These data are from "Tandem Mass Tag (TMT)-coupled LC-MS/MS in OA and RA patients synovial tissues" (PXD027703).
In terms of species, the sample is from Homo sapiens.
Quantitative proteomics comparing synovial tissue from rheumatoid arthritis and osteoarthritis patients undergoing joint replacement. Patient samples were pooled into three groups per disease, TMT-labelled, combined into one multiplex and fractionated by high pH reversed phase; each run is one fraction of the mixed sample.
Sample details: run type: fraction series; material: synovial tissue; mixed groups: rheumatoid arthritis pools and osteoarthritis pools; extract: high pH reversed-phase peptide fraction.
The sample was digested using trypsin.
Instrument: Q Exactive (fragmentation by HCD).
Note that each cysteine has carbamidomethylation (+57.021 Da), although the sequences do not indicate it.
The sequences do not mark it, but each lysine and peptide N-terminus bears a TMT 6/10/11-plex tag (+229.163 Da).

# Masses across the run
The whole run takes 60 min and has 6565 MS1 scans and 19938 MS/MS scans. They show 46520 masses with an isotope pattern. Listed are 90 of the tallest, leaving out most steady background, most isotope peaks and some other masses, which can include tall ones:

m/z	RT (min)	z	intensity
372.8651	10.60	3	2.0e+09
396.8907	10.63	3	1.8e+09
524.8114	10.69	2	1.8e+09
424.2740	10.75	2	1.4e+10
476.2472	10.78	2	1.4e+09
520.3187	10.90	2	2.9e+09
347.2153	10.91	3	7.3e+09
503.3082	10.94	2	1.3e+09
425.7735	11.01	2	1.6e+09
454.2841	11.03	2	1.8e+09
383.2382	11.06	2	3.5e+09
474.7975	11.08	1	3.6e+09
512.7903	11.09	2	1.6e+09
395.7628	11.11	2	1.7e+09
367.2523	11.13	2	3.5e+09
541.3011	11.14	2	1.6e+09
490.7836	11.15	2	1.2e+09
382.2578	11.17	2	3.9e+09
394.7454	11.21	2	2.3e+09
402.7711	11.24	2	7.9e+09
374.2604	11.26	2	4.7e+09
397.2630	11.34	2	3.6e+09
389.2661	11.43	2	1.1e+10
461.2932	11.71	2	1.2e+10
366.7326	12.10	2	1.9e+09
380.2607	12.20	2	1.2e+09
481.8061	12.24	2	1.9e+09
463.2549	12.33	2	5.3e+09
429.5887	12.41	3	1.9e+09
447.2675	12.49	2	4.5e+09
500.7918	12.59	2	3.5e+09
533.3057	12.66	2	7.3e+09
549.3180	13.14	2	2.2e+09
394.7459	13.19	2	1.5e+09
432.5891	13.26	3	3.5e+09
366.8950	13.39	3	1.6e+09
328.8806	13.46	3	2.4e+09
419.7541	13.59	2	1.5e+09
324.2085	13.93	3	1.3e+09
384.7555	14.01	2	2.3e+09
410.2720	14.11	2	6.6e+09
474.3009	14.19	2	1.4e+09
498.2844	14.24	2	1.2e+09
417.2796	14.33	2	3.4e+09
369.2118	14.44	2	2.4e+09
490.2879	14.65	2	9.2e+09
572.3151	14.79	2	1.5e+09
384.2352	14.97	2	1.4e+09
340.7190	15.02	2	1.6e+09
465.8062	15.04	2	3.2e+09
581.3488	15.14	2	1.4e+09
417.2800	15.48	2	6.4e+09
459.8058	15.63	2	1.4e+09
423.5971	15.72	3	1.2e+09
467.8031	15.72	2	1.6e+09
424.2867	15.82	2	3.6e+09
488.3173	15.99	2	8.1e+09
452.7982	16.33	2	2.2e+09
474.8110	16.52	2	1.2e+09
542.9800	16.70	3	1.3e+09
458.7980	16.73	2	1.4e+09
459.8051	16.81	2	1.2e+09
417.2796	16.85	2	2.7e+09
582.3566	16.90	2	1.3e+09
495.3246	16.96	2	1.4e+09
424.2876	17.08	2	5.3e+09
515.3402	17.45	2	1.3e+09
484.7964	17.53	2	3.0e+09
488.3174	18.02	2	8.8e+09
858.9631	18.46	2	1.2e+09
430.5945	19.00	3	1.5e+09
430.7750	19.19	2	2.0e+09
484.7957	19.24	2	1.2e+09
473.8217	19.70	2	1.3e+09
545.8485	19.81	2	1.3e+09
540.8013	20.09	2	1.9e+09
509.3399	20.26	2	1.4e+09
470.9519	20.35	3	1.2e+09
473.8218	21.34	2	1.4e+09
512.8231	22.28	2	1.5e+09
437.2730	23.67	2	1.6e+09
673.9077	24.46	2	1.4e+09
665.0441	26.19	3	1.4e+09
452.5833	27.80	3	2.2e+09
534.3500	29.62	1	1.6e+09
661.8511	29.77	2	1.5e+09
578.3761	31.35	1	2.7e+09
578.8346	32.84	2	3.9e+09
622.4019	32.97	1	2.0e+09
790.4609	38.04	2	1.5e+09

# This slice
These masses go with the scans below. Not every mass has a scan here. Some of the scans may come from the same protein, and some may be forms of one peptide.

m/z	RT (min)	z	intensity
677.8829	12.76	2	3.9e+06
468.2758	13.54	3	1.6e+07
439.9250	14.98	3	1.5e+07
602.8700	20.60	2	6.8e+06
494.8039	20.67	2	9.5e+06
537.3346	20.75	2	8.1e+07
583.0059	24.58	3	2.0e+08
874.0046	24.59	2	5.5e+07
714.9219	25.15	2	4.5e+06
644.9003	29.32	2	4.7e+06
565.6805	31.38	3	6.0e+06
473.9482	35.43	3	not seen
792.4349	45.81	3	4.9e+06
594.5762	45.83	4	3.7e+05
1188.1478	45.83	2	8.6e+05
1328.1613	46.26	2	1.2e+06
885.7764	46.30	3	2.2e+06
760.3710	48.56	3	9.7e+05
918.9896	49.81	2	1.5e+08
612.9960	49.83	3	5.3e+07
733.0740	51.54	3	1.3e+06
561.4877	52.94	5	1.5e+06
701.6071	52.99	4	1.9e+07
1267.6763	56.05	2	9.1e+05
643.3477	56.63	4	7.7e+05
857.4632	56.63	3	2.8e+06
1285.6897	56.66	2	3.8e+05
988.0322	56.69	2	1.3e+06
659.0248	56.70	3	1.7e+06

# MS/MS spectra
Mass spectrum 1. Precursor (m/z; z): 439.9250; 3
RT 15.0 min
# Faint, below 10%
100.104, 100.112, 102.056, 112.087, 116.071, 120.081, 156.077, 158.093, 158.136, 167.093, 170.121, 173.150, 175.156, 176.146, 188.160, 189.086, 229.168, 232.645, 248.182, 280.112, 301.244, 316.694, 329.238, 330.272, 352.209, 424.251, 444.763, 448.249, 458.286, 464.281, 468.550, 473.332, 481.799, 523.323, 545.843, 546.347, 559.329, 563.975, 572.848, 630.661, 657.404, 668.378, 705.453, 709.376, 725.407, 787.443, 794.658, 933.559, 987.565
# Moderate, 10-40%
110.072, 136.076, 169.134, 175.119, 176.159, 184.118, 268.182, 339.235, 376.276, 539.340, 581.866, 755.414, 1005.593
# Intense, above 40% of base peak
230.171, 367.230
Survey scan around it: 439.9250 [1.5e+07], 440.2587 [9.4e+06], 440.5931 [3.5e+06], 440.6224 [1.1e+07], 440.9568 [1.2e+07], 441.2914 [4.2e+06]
Annotation: 376.276 [y(1)], 539.340 [y(2)], 668.378 [y(3)], 755.414 [y(4)], 367.230 [b(1)], 184.118 [b(1)++], 464.281 [b(2)], 232.645 [b(2)++], 339.235 [a(1)], 102.056 [Imm-E], 110.072 [Imm-H], 136.076 [Imm-Y], 230.171 [tag ion]
Best candidate: HPVSEYK
Conf.: 0.99
Protein: Procollagen galactosyltransferase 1 (COLGALT1, Q8NBJ5)

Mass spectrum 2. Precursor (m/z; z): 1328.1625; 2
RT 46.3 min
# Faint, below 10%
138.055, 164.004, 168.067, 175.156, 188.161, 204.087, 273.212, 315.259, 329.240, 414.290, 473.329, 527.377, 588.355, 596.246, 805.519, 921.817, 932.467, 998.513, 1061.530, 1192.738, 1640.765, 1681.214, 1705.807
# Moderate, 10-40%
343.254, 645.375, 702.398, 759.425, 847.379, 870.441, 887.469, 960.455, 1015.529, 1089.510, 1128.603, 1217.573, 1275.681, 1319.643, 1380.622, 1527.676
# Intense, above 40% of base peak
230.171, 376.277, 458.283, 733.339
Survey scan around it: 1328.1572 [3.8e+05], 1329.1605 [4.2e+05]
Annotation: 376.277 [y(1)], 588.355 [y(3)], 645.375 [y(4)], 702.398 [y(5)], 759.425 [y(6)], 887.469 [y(7)], 1015.529 [y(8)], 1128.603 [y(9)], 1275.681 [y(10)], 343.254 [b(1)], 458.283 [b(2)], 733.339 [b(4)], 847.379 [b(5)], 960.455 [b(6)], 1089.510 [b(7)], 1217.573 [b(8)], 1380.622 [b(9)], 1527.676 [b(10)], 1640.765 [b(11)], 870.441 [y(7)-NH3], 998.513 [y(8)-NH3], 315.259 [a(1)], 932.467 [a(6)], 1319.643 [p-NH3++], 230.171 [tag ion]
Best candidate: IDCDNLEQYFIQQGGGPDK
Conf.: 0.99
Protein: ATP-dependent RNA helicase DDX1 (DDX1, Q92499)

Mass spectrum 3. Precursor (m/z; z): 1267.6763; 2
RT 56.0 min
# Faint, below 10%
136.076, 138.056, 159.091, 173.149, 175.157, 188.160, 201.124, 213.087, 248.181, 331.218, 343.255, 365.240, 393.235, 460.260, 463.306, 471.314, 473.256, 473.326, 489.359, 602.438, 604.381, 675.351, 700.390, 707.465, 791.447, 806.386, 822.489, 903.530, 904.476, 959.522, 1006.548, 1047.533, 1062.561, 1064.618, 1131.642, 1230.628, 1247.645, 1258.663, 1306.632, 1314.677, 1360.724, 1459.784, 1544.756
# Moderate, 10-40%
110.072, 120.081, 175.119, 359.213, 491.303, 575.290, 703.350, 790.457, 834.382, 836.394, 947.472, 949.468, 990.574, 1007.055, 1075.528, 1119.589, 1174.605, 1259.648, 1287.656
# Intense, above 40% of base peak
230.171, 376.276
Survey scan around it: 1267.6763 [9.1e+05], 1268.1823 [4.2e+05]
Annotation: 376.276 [y(1)], 491.303 [y(2)], 604.381 [y(3)], 790.457 [y(5)], 903.530 [y(6)], 990.574 [y(7)], 1119.589 [y(8)], 1247.645 [y(9)], 359.213 [b(1)], 460.260 [b(2)], 575.290 [b(3)], 703.350 [b(4)], 834.382 [b(5)], 947.472 [b(6)], 1075.528 [b(7)], 1174.605 [b(8)], 1544.756 [b(11)], 1230.628 [y(9)-NH3], 331.218 [a(1)], 675.351 [a(4)], 806.386 [a(5)], 1047.533 [a(7)], 1258.663 [p-H2O++], 201.124 [SL internal], 230.171 [tag ion]
Best candidate: ETDQMLQVLQESLGELDK
Conf.: 0.99
Protein: Utrophin (UTRN, P46939)

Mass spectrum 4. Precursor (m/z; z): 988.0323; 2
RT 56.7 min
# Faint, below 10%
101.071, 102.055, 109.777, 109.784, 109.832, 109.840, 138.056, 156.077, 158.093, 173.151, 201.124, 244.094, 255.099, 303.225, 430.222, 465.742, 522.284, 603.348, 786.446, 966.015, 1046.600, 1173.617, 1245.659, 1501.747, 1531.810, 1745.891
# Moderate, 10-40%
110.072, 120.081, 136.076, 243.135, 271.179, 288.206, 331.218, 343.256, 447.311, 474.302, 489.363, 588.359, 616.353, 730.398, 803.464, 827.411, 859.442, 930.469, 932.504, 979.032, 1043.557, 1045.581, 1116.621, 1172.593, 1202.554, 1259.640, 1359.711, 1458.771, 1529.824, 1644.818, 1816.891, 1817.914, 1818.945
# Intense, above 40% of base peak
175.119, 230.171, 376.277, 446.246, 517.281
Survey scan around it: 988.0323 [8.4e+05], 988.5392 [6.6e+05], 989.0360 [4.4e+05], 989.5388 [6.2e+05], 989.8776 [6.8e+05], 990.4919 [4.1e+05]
Annotation: 175.119 [y(1)], 288.206 [y(2)], 474.302 [y(4)], 603.348 [y(5)], 803.464 [y(7)], 932.504 [y(8)], 1045.581 [y(9)], 1116.621 [y(10)], 1245.659 [y(11)], 1359.711 [y(12)], 1458.771 [y(13)], 1529.824 [y(14)], 1644.818 [y(15)], 331.218 [b(1)], 446.246 [b(2)], 517.281 [b(3)], 616.353 [b(4)], 730.398 [b(5)], 859.442 [b(6)], 930.469 [b(7)], 1043.557 [b(8)], 1172.593 [b(9)], 1259.640 [b(10)], 1501.747 [b(12)], 158.093 [y(1)-NH3], 271.179 [y(2)-NH3], 786.446 [y(7)-NH3], 303.225 [a(1)], 588.359 [a(4)], 979.032 [p-H2O++], 201.124 [SL internal], 243.135 [LE internal], 244.094 [NE internal], 102.055 [Imm-E], 230.171 [tag ion]
Best candidate: TDAVNEALESLESVLR
Conf.: 0.99
Protein: Utrophin (UTRN, P46939)

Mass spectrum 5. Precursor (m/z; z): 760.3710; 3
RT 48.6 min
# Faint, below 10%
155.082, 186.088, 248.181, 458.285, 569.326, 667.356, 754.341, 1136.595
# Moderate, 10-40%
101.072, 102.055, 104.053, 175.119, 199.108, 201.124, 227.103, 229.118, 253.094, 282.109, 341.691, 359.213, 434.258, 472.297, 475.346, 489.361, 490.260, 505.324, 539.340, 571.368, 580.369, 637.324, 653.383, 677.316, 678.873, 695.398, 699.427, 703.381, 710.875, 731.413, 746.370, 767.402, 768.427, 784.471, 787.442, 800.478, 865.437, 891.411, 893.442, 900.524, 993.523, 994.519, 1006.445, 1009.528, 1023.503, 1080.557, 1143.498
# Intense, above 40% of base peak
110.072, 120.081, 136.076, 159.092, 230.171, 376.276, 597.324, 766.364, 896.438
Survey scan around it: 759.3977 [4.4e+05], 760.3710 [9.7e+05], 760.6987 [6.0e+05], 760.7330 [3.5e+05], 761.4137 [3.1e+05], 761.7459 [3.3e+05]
Annotation: 175.119 [y(1)], 677.316 [y(5)], 891.411 [y(7)], 1006.445 [y(8)], 1143.498 [y(9)], 359.213 [b(1)], 490.260 [b(2)], 637.324 [b(3)], 766.364 [b(4)], 865.437 [b(5)], 1023.503 [b(7)], 1136.595 [b(8)], 101.072 [Imm-Q], 102.055 [Imm-E], 104.053 [Imm-M], 110.072 [Imm-H], 120.081 [Imm-F], 159.092 [Imm-W], 230.171 [tag ion]
Best candidate: EMFEVTGLHDVDQGWMR
Conf.: 0.90
Protein: Chitinase domain-containing protein 1 (CHID1, Q9BWS9)

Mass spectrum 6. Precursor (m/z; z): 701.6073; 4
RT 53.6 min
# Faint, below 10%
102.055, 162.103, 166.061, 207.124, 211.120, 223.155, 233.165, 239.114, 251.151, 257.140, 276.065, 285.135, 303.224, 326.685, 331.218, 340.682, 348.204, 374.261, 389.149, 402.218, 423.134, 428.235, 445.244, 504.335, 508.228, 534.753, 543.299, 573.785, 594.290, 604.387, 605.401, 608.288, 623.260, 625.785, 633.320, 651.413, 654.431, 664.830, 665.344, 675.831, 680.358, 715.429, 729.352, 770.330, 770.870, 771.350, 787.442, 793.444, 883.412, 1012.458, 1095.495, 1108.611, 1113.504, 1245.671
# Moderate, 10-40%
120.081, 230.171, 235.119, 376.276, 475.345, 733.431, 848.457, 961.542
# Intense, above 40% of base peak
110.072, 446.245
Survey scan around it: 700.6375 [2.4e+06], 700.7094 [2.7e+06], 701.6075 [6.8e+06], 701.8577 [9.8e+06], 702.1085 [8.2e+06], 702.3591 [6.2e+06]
Annotation: 376.276 [y(1)], 475.345 [y(2)], 604.387 [y(3)], 733.431 [y(4)], 848.457 [y(5)], 961.542 [y(6)], 1108.611 [y(7)], 1245.671 [y(8)], 331.218 [b(1)], 446.245 [b(2)], 543.299 [b(3)], 680.358 [b(4)], 340.682 [b(4)++], 793.444 [b(5)], 534.753 [b(7)++], 608.288 [b(8)++], 664.830 [b(9)++], 729.352 [b(10)++], 665.344 [y(9)-NH3++], 428.235 [b(2)-H2O], 770.870 [b(11)-H2O++], 303.224 [a(1)], 207.124 [PH-CO internal], 211.120 [TH-CO internal], 223.155 [HL-CO internal], 235.119 [PH internal], 239.114 [TH internal], 251.151 [HL internal], 257.140 [HF-CO internal], 276.065 [CD internal], 285.135 [HF internal], 348.204 [PHL internal], 389.149 [LCD internal], 423.134 [CDF internal], 623.260 [PHLCD internal], 770.330 [PHLCDF internal], 102.055 [Imm-E], 110.072 [Imm-H], 120.081 [Imm-F], 230.171 [tag ion]
Best candidate: TDPHLCDFLETHFLDEEVK
Conf.: 0.99
Protein: Ferritin light chain (FTL, P02792)

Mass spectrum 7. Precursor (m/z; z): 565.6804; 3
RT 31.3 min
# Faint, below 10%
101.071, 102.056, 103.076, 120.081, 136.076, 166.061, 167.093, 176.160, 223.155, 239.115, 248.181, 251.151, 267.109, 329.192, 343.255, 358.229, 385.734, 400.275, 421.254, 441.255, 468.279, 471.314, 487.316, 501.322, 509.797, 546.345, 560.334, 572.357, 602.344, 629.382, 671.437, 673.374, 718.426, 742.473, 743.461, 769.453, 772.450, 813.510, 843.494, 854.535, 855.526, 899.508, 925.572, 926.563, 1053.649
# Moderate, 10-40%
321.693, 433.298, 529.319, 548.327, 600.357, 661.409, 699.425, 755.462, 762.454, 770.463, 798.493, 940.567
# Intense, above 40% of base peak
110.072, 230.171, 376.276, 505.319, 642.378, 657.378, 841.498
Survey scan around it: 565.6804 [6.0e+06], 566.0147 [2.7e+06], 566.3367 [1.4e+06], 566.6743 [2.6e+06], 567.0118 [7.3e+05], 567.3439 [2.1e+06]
Annotation: 376.276 [y(1)], 505.319 [y(2)], 642.378 [y(3)], 321.693 [y(3)++], 755.462 [y(4)], 854.535 [y(5)], 925.572 [y(6)], 343.255 [b(1)], 400.275 [b(2)], 529.319 [b(3)], 657.378 [b(4)], 770.463 [b(5)], 841.498 [b(6)], 940.567 [b(7)], 1053.649 [b(8)], 501.322 [a(3)], 629.382 [a(4)], 223.155 [IH-CO internal], 239.115 [HE-CO internal], 251.151 [IH internal], 267.109 [HE internal], 421.254 [AVIH internal], 101.071 [Imm-Q], 102.056 [Imm-E], 110.072 [Imm-H], 230.171 [tag ion]
Best candidate: LGEQIAVIHEK
Conf.: 0.99
Protein: Utrophin (UTRN, P46939)
Probably co-isolated: QLEVVHTLDGK (3+), giving 433.298 [y(2)], 471.314 [b(2)], 548.327 [y(3)], 600.357 [b(3)], 661.409 [y(4)], 699.425 [b(4)], 762.454 [y(5)], 798.493 [b(5)]

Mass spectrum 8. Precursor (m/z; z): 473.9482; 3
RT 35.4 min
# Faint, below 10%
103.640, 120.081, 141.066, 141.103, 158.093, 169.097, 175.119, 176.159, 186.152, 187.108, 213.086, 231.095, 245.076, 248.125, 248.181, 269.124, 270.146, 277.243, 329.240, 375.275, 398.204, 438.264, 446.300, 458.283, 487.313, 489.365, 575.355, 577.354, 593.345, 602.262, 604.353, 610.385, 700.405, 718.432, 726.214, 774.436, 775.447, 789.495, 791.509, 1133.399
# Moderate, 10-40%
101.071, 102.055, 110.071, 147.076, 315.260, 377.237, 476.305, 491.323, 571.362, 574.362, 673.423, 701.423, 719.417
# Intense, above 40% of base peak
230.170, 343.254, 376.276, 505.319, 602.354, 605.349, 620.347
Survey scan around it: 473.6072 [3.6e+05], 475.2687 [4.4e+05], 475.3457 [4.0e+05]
Annotation: 376.276 [y(1)], 505.319 [y(2)], 620.347 [y(3)], 719.417 [y(4)], 343.254 [b(1)], 602.354 [b(3)], 701.423 [b(4)], 487.313 [y(2)-H2O], 315.260 [a(1)], 446.300 [a(2)], 574.362 [a(3)], 673.423 [a(4)], 245.076 [DE internal], 101.071 [Imm-Q], 102.055 [Imm-E], 230.170 [tag ion]
Best candidate: IMQVVDEK
Conf.: 0.99
Protein: Acid ceramidase (ASAH1, Q13510)

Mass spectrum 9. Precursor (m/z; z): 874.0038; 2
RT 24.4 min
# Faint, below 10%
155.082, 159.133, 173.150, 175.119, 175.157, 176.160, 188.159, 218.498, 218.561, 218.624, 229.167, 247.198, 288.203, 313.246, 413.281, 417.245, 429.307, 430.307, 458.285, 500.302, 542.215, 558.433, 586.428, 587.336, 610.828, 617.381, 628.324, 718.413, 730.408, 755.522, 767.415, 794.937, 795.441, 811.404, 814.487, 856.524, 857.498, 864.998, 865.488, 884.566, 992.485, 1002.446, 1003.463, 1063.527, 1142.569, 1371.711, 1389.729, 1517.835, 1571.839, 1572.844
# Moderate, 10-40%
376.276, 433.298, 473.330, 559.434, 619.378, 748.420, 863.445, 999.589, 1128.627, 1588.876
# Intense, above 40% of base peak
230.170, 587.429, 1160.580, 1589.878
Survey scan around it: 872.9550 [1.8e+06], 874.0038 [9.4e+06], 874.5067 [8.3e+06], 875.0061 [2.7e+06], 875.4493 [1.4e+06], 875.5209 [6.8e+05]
Annotation: 376.276 [y(1)], 433.298 [y(2)], 619.378 [y(3)], 748.420 [y(4)], 863.445 [y(5)], 992.485 [y(6)], 1063.527 [y(7)], 1160.580 [y(8)], 587.429 [b(1)], 755.522 [b(3)], 884.566 [b(4)], 999.589 [b(5)], 500.302 [b(5)++], 1128.627 [b(6)], 730.408 [y(4)-H2O], 1142.569 [y(8)-H2O], 559.434 [a(1)], 864.998 [p-H2O++], 865.488 [p-NH3++], 230.170 [tag ion]
Best candidate: KPAEDEWGK
Conf.: 0.99
Protein: Ferritin light chain (FTL, P02792)

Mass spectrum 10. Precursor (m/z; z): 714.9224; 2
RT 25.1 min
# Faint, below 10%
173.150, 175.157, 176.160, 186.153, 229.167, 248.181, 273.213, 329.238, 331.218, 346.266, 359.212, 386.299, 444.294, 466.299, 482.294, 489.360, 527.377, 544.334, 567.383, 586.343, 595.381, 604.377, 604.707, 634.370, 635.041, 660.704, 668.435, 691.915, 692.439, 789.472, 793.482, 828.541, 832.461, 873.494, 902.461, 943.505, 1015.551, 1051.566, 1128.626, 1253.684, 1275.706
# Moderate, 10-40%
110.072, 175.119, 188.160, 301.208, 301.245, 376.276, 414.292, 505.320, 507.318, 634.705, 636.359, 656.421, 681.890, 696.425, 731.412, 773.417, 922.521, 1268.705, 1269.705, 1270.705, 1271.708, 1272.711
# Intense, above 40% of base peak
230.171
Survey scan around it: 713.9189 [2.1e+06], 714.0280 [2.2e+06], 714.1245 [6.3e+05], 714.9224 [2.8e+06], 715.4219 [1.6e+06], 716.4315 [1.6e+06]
Annotation: 376.276 [y(1)], 507.318 [y(2)], 636.359 [y(3)], 773.417 [y(4)], 902.461 [y(5)], 1015.551 [y(6)], 1128.626 [y(7)], 301.208 [b(1)], 414.292 [b(2)], 527.377 [b(3)], 656.421 [b(4)], 793.482 [b(5)], 922.521 [b(6)], 273.213 [a(1)], 386.299 [a(2)], 110.072 [Imm-H], 230.171 [tag ion]
Best candidate: ALIEHEMK
Conf.: 0.99
Protein: Acyl-protein thioesterase 2 (LYPLA2, O95372)

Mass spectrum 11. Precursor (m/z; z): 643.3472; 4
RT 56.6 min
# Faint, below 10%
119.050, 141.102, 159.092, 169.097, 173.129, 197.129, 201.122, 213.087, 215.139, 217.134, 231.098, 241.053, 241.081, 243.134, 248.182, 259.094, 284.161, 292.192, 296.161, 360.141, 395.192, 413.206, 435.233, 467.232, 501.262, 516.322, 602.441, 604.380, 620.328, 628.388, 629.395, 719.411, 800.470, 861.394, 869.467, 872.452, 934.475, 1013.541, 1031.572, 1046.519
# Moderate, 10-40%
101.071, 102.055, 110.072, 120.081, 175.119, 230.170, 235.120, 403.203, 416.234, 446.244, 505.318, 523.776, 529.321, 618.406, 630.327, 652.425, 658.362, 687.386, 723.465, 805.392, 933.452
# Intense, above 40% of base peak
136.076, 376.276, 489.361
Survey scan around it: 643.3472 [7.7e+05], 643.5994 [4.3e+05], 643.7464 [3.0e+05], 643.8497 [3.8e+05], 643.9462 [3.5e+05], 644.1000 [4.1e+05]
Annotation: 376.276 [y(1)], 489.361 [y(2)], 652.425 [y(3)], 723.465 [y(4)], 416.234 [b(2)], 529.321 [b(3)], 658.362 [b(4)], 805.392 [b(5)], 933.452 [b(6)], 173.129 [SL-CO internal], 197.129 [LT-H2O internal], 201.122 [SL internal], 213.087 [TE-H2O internal], 215.139 [LT internal], 231.098 [TE internal], 241.081 [EE-H2O internal], 243.134 [LE internal], 259.094 [EE internal], 360.141 [TEE internal], 101.071 [Imm-Q], 102.055 [Imm-E], 136.076 [Imm-Y], 230.170 [tag ion]
Best candidate: ADLEM[Oxidation]QIESLTEELAYLK
Conf.: 0.99
Protein: Keratin, type I cytoskeletal 10 (KRT10, P13645) (or a close relative), a common contaminant

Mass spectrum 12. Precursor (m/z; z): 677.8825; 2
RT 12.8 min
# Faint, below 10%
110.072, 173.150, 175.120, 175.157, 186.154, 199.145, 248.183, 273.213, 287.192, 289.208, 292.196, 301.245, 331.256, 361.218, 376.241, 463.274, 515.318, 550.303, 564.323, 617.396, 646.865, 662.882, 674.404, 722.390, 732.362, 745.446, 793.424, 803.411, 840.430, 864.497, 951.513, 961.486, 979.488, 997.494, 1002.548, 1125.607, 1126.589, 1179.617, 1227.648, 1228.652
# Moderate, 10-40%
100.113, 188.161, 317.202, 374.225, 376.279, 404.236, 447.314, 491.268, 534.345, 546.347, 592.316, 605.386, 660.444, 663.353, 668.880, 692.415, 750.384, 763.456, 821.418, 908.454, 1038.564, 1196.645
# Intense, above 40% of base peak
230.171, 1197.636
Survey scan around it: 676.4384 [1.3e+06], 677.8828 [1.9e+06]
Annotation: 376.279 [y(1)], 447.314 [y(2)], 534.345 [y(3)], 605.386 [y(4)], 692.415 [y(5)], 763.456 [y(6)], 864.497 [y(7)], 1038.564 [y(9)], 317.202 [b(1)], 404.236 [b(2)], 491.268 [b(3)], 592.316 [b(4)], 663.353 [b(5)], 750.384 [b(6)], 821.418 [b(7)], 908.454 [b(8)], 979.488 [b(9)], 674.404 [y(5)-H2O], 745.446 [y(6)-H2O], 803.411 [b(7)-H2O], 961.486 [b(9)-H2O], 289.208 [a(1)], 376.241 [a(2)], 463.274 [a(3)], 564.323 [a(4)], 722.390 [a(6)], 793.424 [a(7)], 668.880 [p-H2O++], 230.171 [tag ion]
Best candidate: SSSTASASAK
Conf.: 0.99
Protein: Hydroxyacyl-coenzyme A dehydrogenase, mitochondrial (HADH, Q16836)

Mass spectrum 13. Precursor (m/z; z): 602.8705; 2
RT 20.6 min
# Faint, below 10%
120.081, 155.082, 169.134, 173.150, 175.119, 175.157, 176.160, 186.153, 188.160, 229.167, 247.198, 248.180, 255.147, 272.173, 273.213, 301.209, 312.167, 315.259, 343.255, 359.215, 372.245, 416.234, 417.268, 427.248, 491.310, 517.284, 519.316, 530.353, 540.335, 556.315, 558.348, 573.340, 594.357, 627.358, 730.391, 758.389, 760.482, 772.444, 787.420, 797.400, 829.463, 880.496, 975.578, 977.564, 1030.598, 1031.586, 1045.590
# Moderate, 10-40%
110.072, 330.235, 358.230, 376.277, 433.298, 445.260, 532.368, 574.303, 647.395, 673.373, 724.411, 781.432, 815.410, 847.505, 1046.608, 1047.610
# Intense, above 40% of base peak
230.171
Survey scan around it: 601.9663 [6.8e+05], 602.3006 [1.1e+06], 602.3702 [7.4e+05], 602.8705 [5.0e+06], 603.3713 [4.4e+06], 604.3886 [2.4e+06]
Annotation: 376.277 [y(1)], 433.298 [y(2)], 532.368 [y(3)], 647.395 [y(4)], 760.482 [y(5)], 847.505 [y(6)], 358.230 [b(1)], 445.260 [b(2)], 558.348 [b(3)], 673.373 [b(4)], 772.444 [b(5)], 829.463 [b(6)], 427.248 [b(2)-H2O], 540.335 [b(3)-H2O], 330.235 [a(1)], 417.268 [a(2)], 530.353 [a(3)], 594.357 [p-NH3++], 230.171 [tag ion]
Best candidate: QSIDVGK
Conf.: 0.99
Protein: Adrenodoxin, mitochondrial (FDX1, P10109)

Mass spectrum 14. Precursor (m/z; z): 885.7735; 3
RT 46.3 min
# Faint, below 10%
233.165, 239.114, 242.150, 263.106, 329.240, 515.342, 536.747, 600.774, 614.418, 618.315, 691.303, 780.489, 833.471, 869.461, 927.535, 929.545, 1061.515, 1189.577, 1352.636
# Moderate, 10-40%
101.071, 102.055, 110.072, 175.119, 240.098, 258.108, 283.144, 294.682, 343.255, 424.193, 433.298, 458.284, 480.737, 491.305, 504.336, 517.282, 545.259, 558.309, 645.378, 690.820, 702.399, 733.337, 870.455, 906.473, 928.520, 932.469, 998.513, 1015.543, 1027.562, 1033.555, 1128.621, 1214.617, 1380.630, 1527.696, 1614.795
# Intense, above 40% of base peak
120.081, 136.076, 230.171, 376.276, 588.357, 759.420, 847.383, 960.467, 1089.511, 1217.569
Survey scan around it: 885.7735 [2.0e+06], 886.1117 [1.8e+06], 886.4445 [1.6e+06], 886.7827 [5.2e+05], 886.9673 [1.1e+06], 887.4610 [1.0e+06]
Same neutral mass as scan 2, at another charge and at about the same time. Shared peaks include scan 2's b(10), y(1), y(3), y(4), y(5), y(6), y(8) and y(9).
Annotation: 376.276 [y(1)], 491.305 [y(2)], 588.357 [y(3)], 294.682 [y(3)++], 645.378 [y(4)], 702.399 [y(5)], 759.420 [y(6)], 1015.543 [y(8)], 1128.621 [y(9)], 343.255 [b(1)], 458.284 [b(2)], 618.315 [b(3)], 733.337 [b(4)], 847.383 [b(5)], 960.467 [b(6)], 1089.511 [b(7)], 1217.569 [b(8)], 1380.630 [b(9)], 1527.696 [b(10)], 869.461 [y(7)-H2O], 870.455 [y(7)-NH3], 998.513 [y(8)-NH3], 932.469 [a(6)], 1061.515 [a(7)], 1189.577 [a(8)], 1352.636 [a(9)], 240.098 [EQ-H2O internal], 242.150 [IQ internal], 258.108 [EQ internal], 517.282 [FIQQ internal], 101.071 [Imm-Q], 102.055 [Imm-E], 120.081 [Imm-F], 136.076 [Imm-Y], 230.171 [tag ion]
Best candidate: IDCDNLEQYFIQQGGGPDK
Conf.: 0.99
Protein: ATP-dependent RNA helicase DDX1 (DDX1, Q92499)

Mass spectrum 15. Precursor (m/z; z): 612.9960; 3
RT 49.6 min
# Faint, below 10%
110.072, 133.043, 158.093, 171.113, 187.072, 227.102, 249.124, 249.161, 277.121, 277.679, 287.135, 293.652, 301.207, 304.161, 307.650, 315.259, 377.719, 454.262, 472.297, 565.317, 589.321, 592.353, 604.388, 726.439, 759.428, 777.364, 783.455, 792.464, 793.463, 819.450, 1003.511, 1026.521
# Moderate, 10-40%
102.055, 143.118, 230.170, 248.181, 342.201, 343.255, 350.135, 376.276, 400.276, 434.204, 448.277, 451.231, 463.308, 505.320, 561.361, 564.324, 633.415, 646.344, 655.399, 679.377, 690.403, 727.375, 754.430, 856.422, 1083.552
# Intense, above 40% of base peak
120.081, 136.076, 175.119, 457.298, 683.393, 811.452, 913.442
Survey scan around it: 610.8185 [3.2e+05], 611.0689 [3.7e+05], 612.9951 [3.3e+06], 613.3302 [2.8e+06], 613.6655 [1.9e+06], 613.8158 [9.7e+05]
Annotation: 175.119 [y(1)], 304.161 [y(2)], 451.231 [y(3)], 727.375 [y(5)], 856.422 [y(6)], 913.442 [y(7)], 1026.521 [y(8)], 1083.552 [y(9)], 343.255 [b(1)], 400.276 [b(2)], 457.298 [b(3)], 683.393 [b(5)], 754.430 [b(6)], 811.452 [b(7)], 158.093 [y(1)-NH3], 287.135 [y(2)-NH3], 434.204 [y(3)-NH3], 315.259 [a(1)], 655.399 [a(5)], 726.439 [a(6)], 783.455 [a(7)], 143.118 [GL-CO internal], 171.113 [GL internal], 187.072 [GE internal], 227.102 [PE internal], 249.124 [FE-CO internal], 277.121 [FE internal], 350.135 [GEY internal], 102.055 [Imm-E], 120.081 [Imm-F], 136.076 [Imm-Y], 230.170 [tag ion]
Best candidate: LGGPEAGLGEYLFER
Conf.: 0.99
Protein: Ferritin light chain (FTL, P02792)

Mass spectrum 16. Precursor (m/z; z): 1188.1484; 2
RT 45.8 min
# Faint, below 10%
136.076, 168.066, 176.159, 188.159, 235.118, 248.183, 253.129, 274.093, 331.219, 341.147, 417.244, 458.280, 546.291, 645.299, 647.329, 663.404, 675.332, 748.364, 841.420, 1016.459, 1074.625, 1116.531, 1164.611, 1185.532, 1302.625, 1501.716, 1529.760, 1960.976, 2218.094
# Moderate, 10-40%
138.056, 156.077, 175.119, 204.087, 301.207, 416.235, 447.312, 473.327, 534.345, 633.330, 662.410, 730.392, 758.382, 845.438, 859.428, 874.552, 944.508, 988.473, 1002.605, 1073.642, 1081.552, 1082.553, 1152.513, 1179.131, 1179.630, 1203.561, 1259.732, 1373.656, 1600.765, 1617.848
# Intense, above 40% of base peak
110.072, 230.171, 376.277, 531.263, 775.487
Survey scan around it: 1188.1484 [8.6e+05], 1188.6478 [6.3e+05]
Annotation: 376.277 [y(1)], 447.312 [y(2)], 534.345 [y(3)], 662.410 [y(4)], 775.487 [y(5)], 874.552 [y(6)], 1002.605 [y(7)], 1073.642 [y(8)], 1259.732 [y(10)], 301.207 [b(1)], 416.235 [b(2)], 531.263 [b(3)], 645.299 [b(5)], 758.382 [b(6)], 859.428 [b(7)], 988.473 [b(8)], 1116.531 [b(9)], 1203.561 [b(10)], 1302.625 [b(11)], 1373.656 [b(12)], 1501.716 [b(13)], 1600.765 [b(14)], 841.420 [b(7)-H2O], 1185.532 [b(10)-H2O], 730.392 [a(6)], 1179.131 [p-H2O++], 1179.630 [p-NH3++], 230.171 [tag ion]
Best candidate: ADDGGLTEQSVAQVLQSAK
Conf.: 0.99
Protein: Coatomer subunit zeta-2 (COPZ2, Q9P299)

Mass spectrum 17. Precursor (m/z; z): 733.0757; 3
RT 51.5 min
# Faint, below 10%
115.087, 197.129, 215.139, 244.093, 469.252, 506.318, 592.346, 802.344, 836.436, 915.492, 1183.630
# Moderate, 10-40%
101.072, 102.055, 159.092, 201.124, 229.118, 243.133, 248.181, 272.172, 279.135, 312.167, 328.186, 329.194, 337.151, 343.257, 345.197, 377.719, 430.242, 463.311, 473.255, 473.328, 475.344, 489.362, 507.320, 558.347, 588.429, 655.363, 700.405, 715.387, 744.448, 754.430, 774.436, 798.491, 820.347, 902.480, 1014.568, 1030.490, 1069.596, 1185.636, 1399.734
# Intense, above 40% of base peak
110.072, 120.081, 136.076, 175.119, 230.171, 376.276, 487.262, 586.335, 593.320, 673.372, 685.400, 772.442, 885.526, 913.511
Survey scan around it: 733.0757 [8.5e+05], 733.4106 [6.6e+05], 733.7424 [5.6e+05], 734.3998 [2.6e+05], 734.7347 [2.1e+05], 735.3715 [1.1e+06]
Annotation: 175.119 [y(1)], 329.194 [y(3)], 430.242 [y(4)], 487.262 [y(5)], 685.400 [y(7)], 798.491 [y(8)], 913.511 [y(9)], 1069.596 [y(11)], 345.197 [b(1)], 473.255 [b(2)], 586.335 [b(3)], 673.372 [b(4)], 772.442 [b(5)], 885.526 [b(6)], 1014.568 [b(7)], 1185.636 [b(9)], 1399.734 [b(11)], 312.167 [y(3)-NH3], 469.252 [y(5)-H2O], 655.363 [b(4)-H2O], 754.430 [b(5)-H2O], 558.347 [a(3)], 744.448 [a(5)], 201.124 [LS internal], 215.139 [LE-CO internal], 229.118 [DI internal], 243.133 [LE internal], 244.093 [EN internal], 328.186 [VDI internal], 101.072 [Imm-Q], 102.055 [Imm-E], 230.171 [tag ion]
Best candidate: DQLSVLENGVDIVVGTPGR
Conf.: 0.99
Protein: ATP-dependent RNA helicase DDX1 (DDX1, Q92499)

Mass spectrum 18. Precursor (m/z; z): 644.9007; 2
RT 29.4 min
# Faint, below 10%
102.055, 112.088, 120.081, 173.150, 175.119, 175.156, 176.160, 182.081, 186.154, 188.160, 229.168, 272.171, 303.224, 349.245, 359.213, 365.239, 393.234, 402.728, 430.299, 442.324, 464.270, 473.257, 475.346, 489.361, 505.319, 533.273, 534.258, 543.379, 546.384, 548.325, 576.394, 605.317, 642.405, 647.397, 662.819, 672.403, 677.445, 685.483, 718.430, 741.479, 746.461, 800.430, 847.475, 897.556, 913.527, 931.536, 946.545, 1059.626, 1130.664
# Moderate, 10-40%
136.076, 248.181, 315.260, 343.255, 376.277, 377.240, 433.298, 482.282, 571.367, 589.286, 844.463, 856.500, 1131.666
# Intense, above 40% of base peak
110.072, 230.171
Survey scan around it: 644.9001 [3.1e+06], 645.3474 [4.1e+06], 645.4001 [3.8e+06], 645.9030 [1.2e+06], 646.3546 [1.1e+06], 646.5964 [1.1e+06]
Annotation: 376.277 [y(1)], 433.298 [y(2)], 548.325 [y(3)], 647.397 [y(4)], 718.430 [y(5)], 847.475 [y(6)], 946.545 [y(7)], 343.255 [b(1)], 442.324 [b(2)], 571.367 [b(3)], 642.405 [b(4)], 741.479 [b(5)], 856.500 [b(6)], 913.527 [b(7)], 315.260 [a(1)], 102.055 [Imm-E], 230.171 [tag ion]
Best candidate: LVEAVDGK
Conf.: 0.95
Protein: Procollagen galactosyltransferase 1 (COLGALT1, Q8NBJ5) (or a close relative)

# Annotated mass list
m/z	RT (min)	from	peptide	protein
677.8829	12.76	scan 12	SSSTASASAK	HADH
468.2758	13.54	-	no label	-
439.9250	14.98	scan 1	HPVSEYK	COLGALT1
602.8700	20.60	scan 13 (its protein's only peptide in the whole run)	QSIDVGK	FDX1 (rests on one peptide)
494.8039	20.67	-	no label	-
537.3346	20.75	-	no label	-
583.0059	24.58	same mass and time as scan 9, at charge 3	KPAEDEWGK	FTL
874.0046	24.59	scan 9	KPAEDEWGK	FTL
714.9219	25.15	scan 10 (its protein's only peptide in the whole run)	ALIEHEMK	LYPLA2 (rests on one peptide)
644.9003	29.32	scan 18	LVEAVDGK	COLGALT1 (or a close relative)
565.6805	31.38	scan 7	LGEQIAVIHEK	UTRN
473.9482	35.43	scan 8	IMQVVDEK	ASAH1
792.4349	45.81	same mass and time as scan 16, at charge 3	ADDGGLTEQSVAQVLQSAK	COPZ2
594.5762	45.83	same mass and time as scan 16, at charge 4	ADDGGLTEQSVAQVLQSAK	COPZ2
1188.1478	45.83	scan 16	ADDGGLTEQSVAQVLQSAK	COPZ2
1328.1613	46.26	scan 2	IDCDNLEQYFIQQGGGPDK	DDX1
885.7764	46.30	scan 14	IDCDNLEQYFIQQGGGPDK	DDX1
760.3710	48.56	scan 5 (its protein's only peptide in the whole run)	EMFEVTGLHDVDQGWMR	CHID1 (rests on one peptide)
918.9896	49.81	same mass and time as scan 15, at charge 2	LGGPEAGLGEYLFER	FTL
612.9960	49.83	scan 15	LGGPEAGLGEYLFER	FTL
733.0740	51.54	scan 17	DQLSVLENGVDIVVGTPGR	DDX1
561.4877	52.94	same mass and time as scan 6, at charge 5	TDPHLCDFLETHFLDEEVK	FTL
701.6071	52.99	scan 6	TDPHLCDFLETHFLDEEVK	FTL
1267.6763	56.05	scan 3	ETDQMLQVLQESLGELDK	UTRN
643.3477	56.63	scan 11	ADLEM[Oxidation]QIESLTEELAYLK	KRT10 (or a close relative), a contaminant
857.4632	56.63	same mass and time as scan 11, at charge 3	ADLEM[Oxidation]QIESLTEELAYLK	KRT10 (or a close relative), a contaminant
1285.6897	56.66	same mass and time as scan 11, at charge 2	ADLEM[Oxidation]QIESLTEELAYLK	KRT10 (or a close relative), a contaminant
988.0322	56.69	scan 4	TDAVNEALESLESVLR	UTRN
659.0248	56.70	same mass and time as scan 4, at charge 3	TDAVNEALESLESVLR	UTRN

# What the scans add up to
- Scans 1 and 18: 2 peptides of Procollagen galactosyltransferase 1 (COLGALT1, Q8NBJ5). These scans cover residues 371-378 and 532-538 of its 622 residues. 1 of the peptides could also come from a close relative.
- Scans 2, 14 and 17: 2 peptides of ATP-dependent RNA helicase DDX1 (DDX1, Q92499). These scans cover residues 331-349 and 517-535 of its 740 residues.
- Scans 3, 4 and 7: 3 peptides of Utrophin (UTRN, P46939). These scans cover residues 1266-1281, 1341-1358 and 1920-1930 of its 3433 residues.
- Scans 6, 9 and 15: 3 peptides of Ferritin light chain (FTL, P02792). These scans cover residues 84-92, 122-140 and 155-169 of its 175 residues.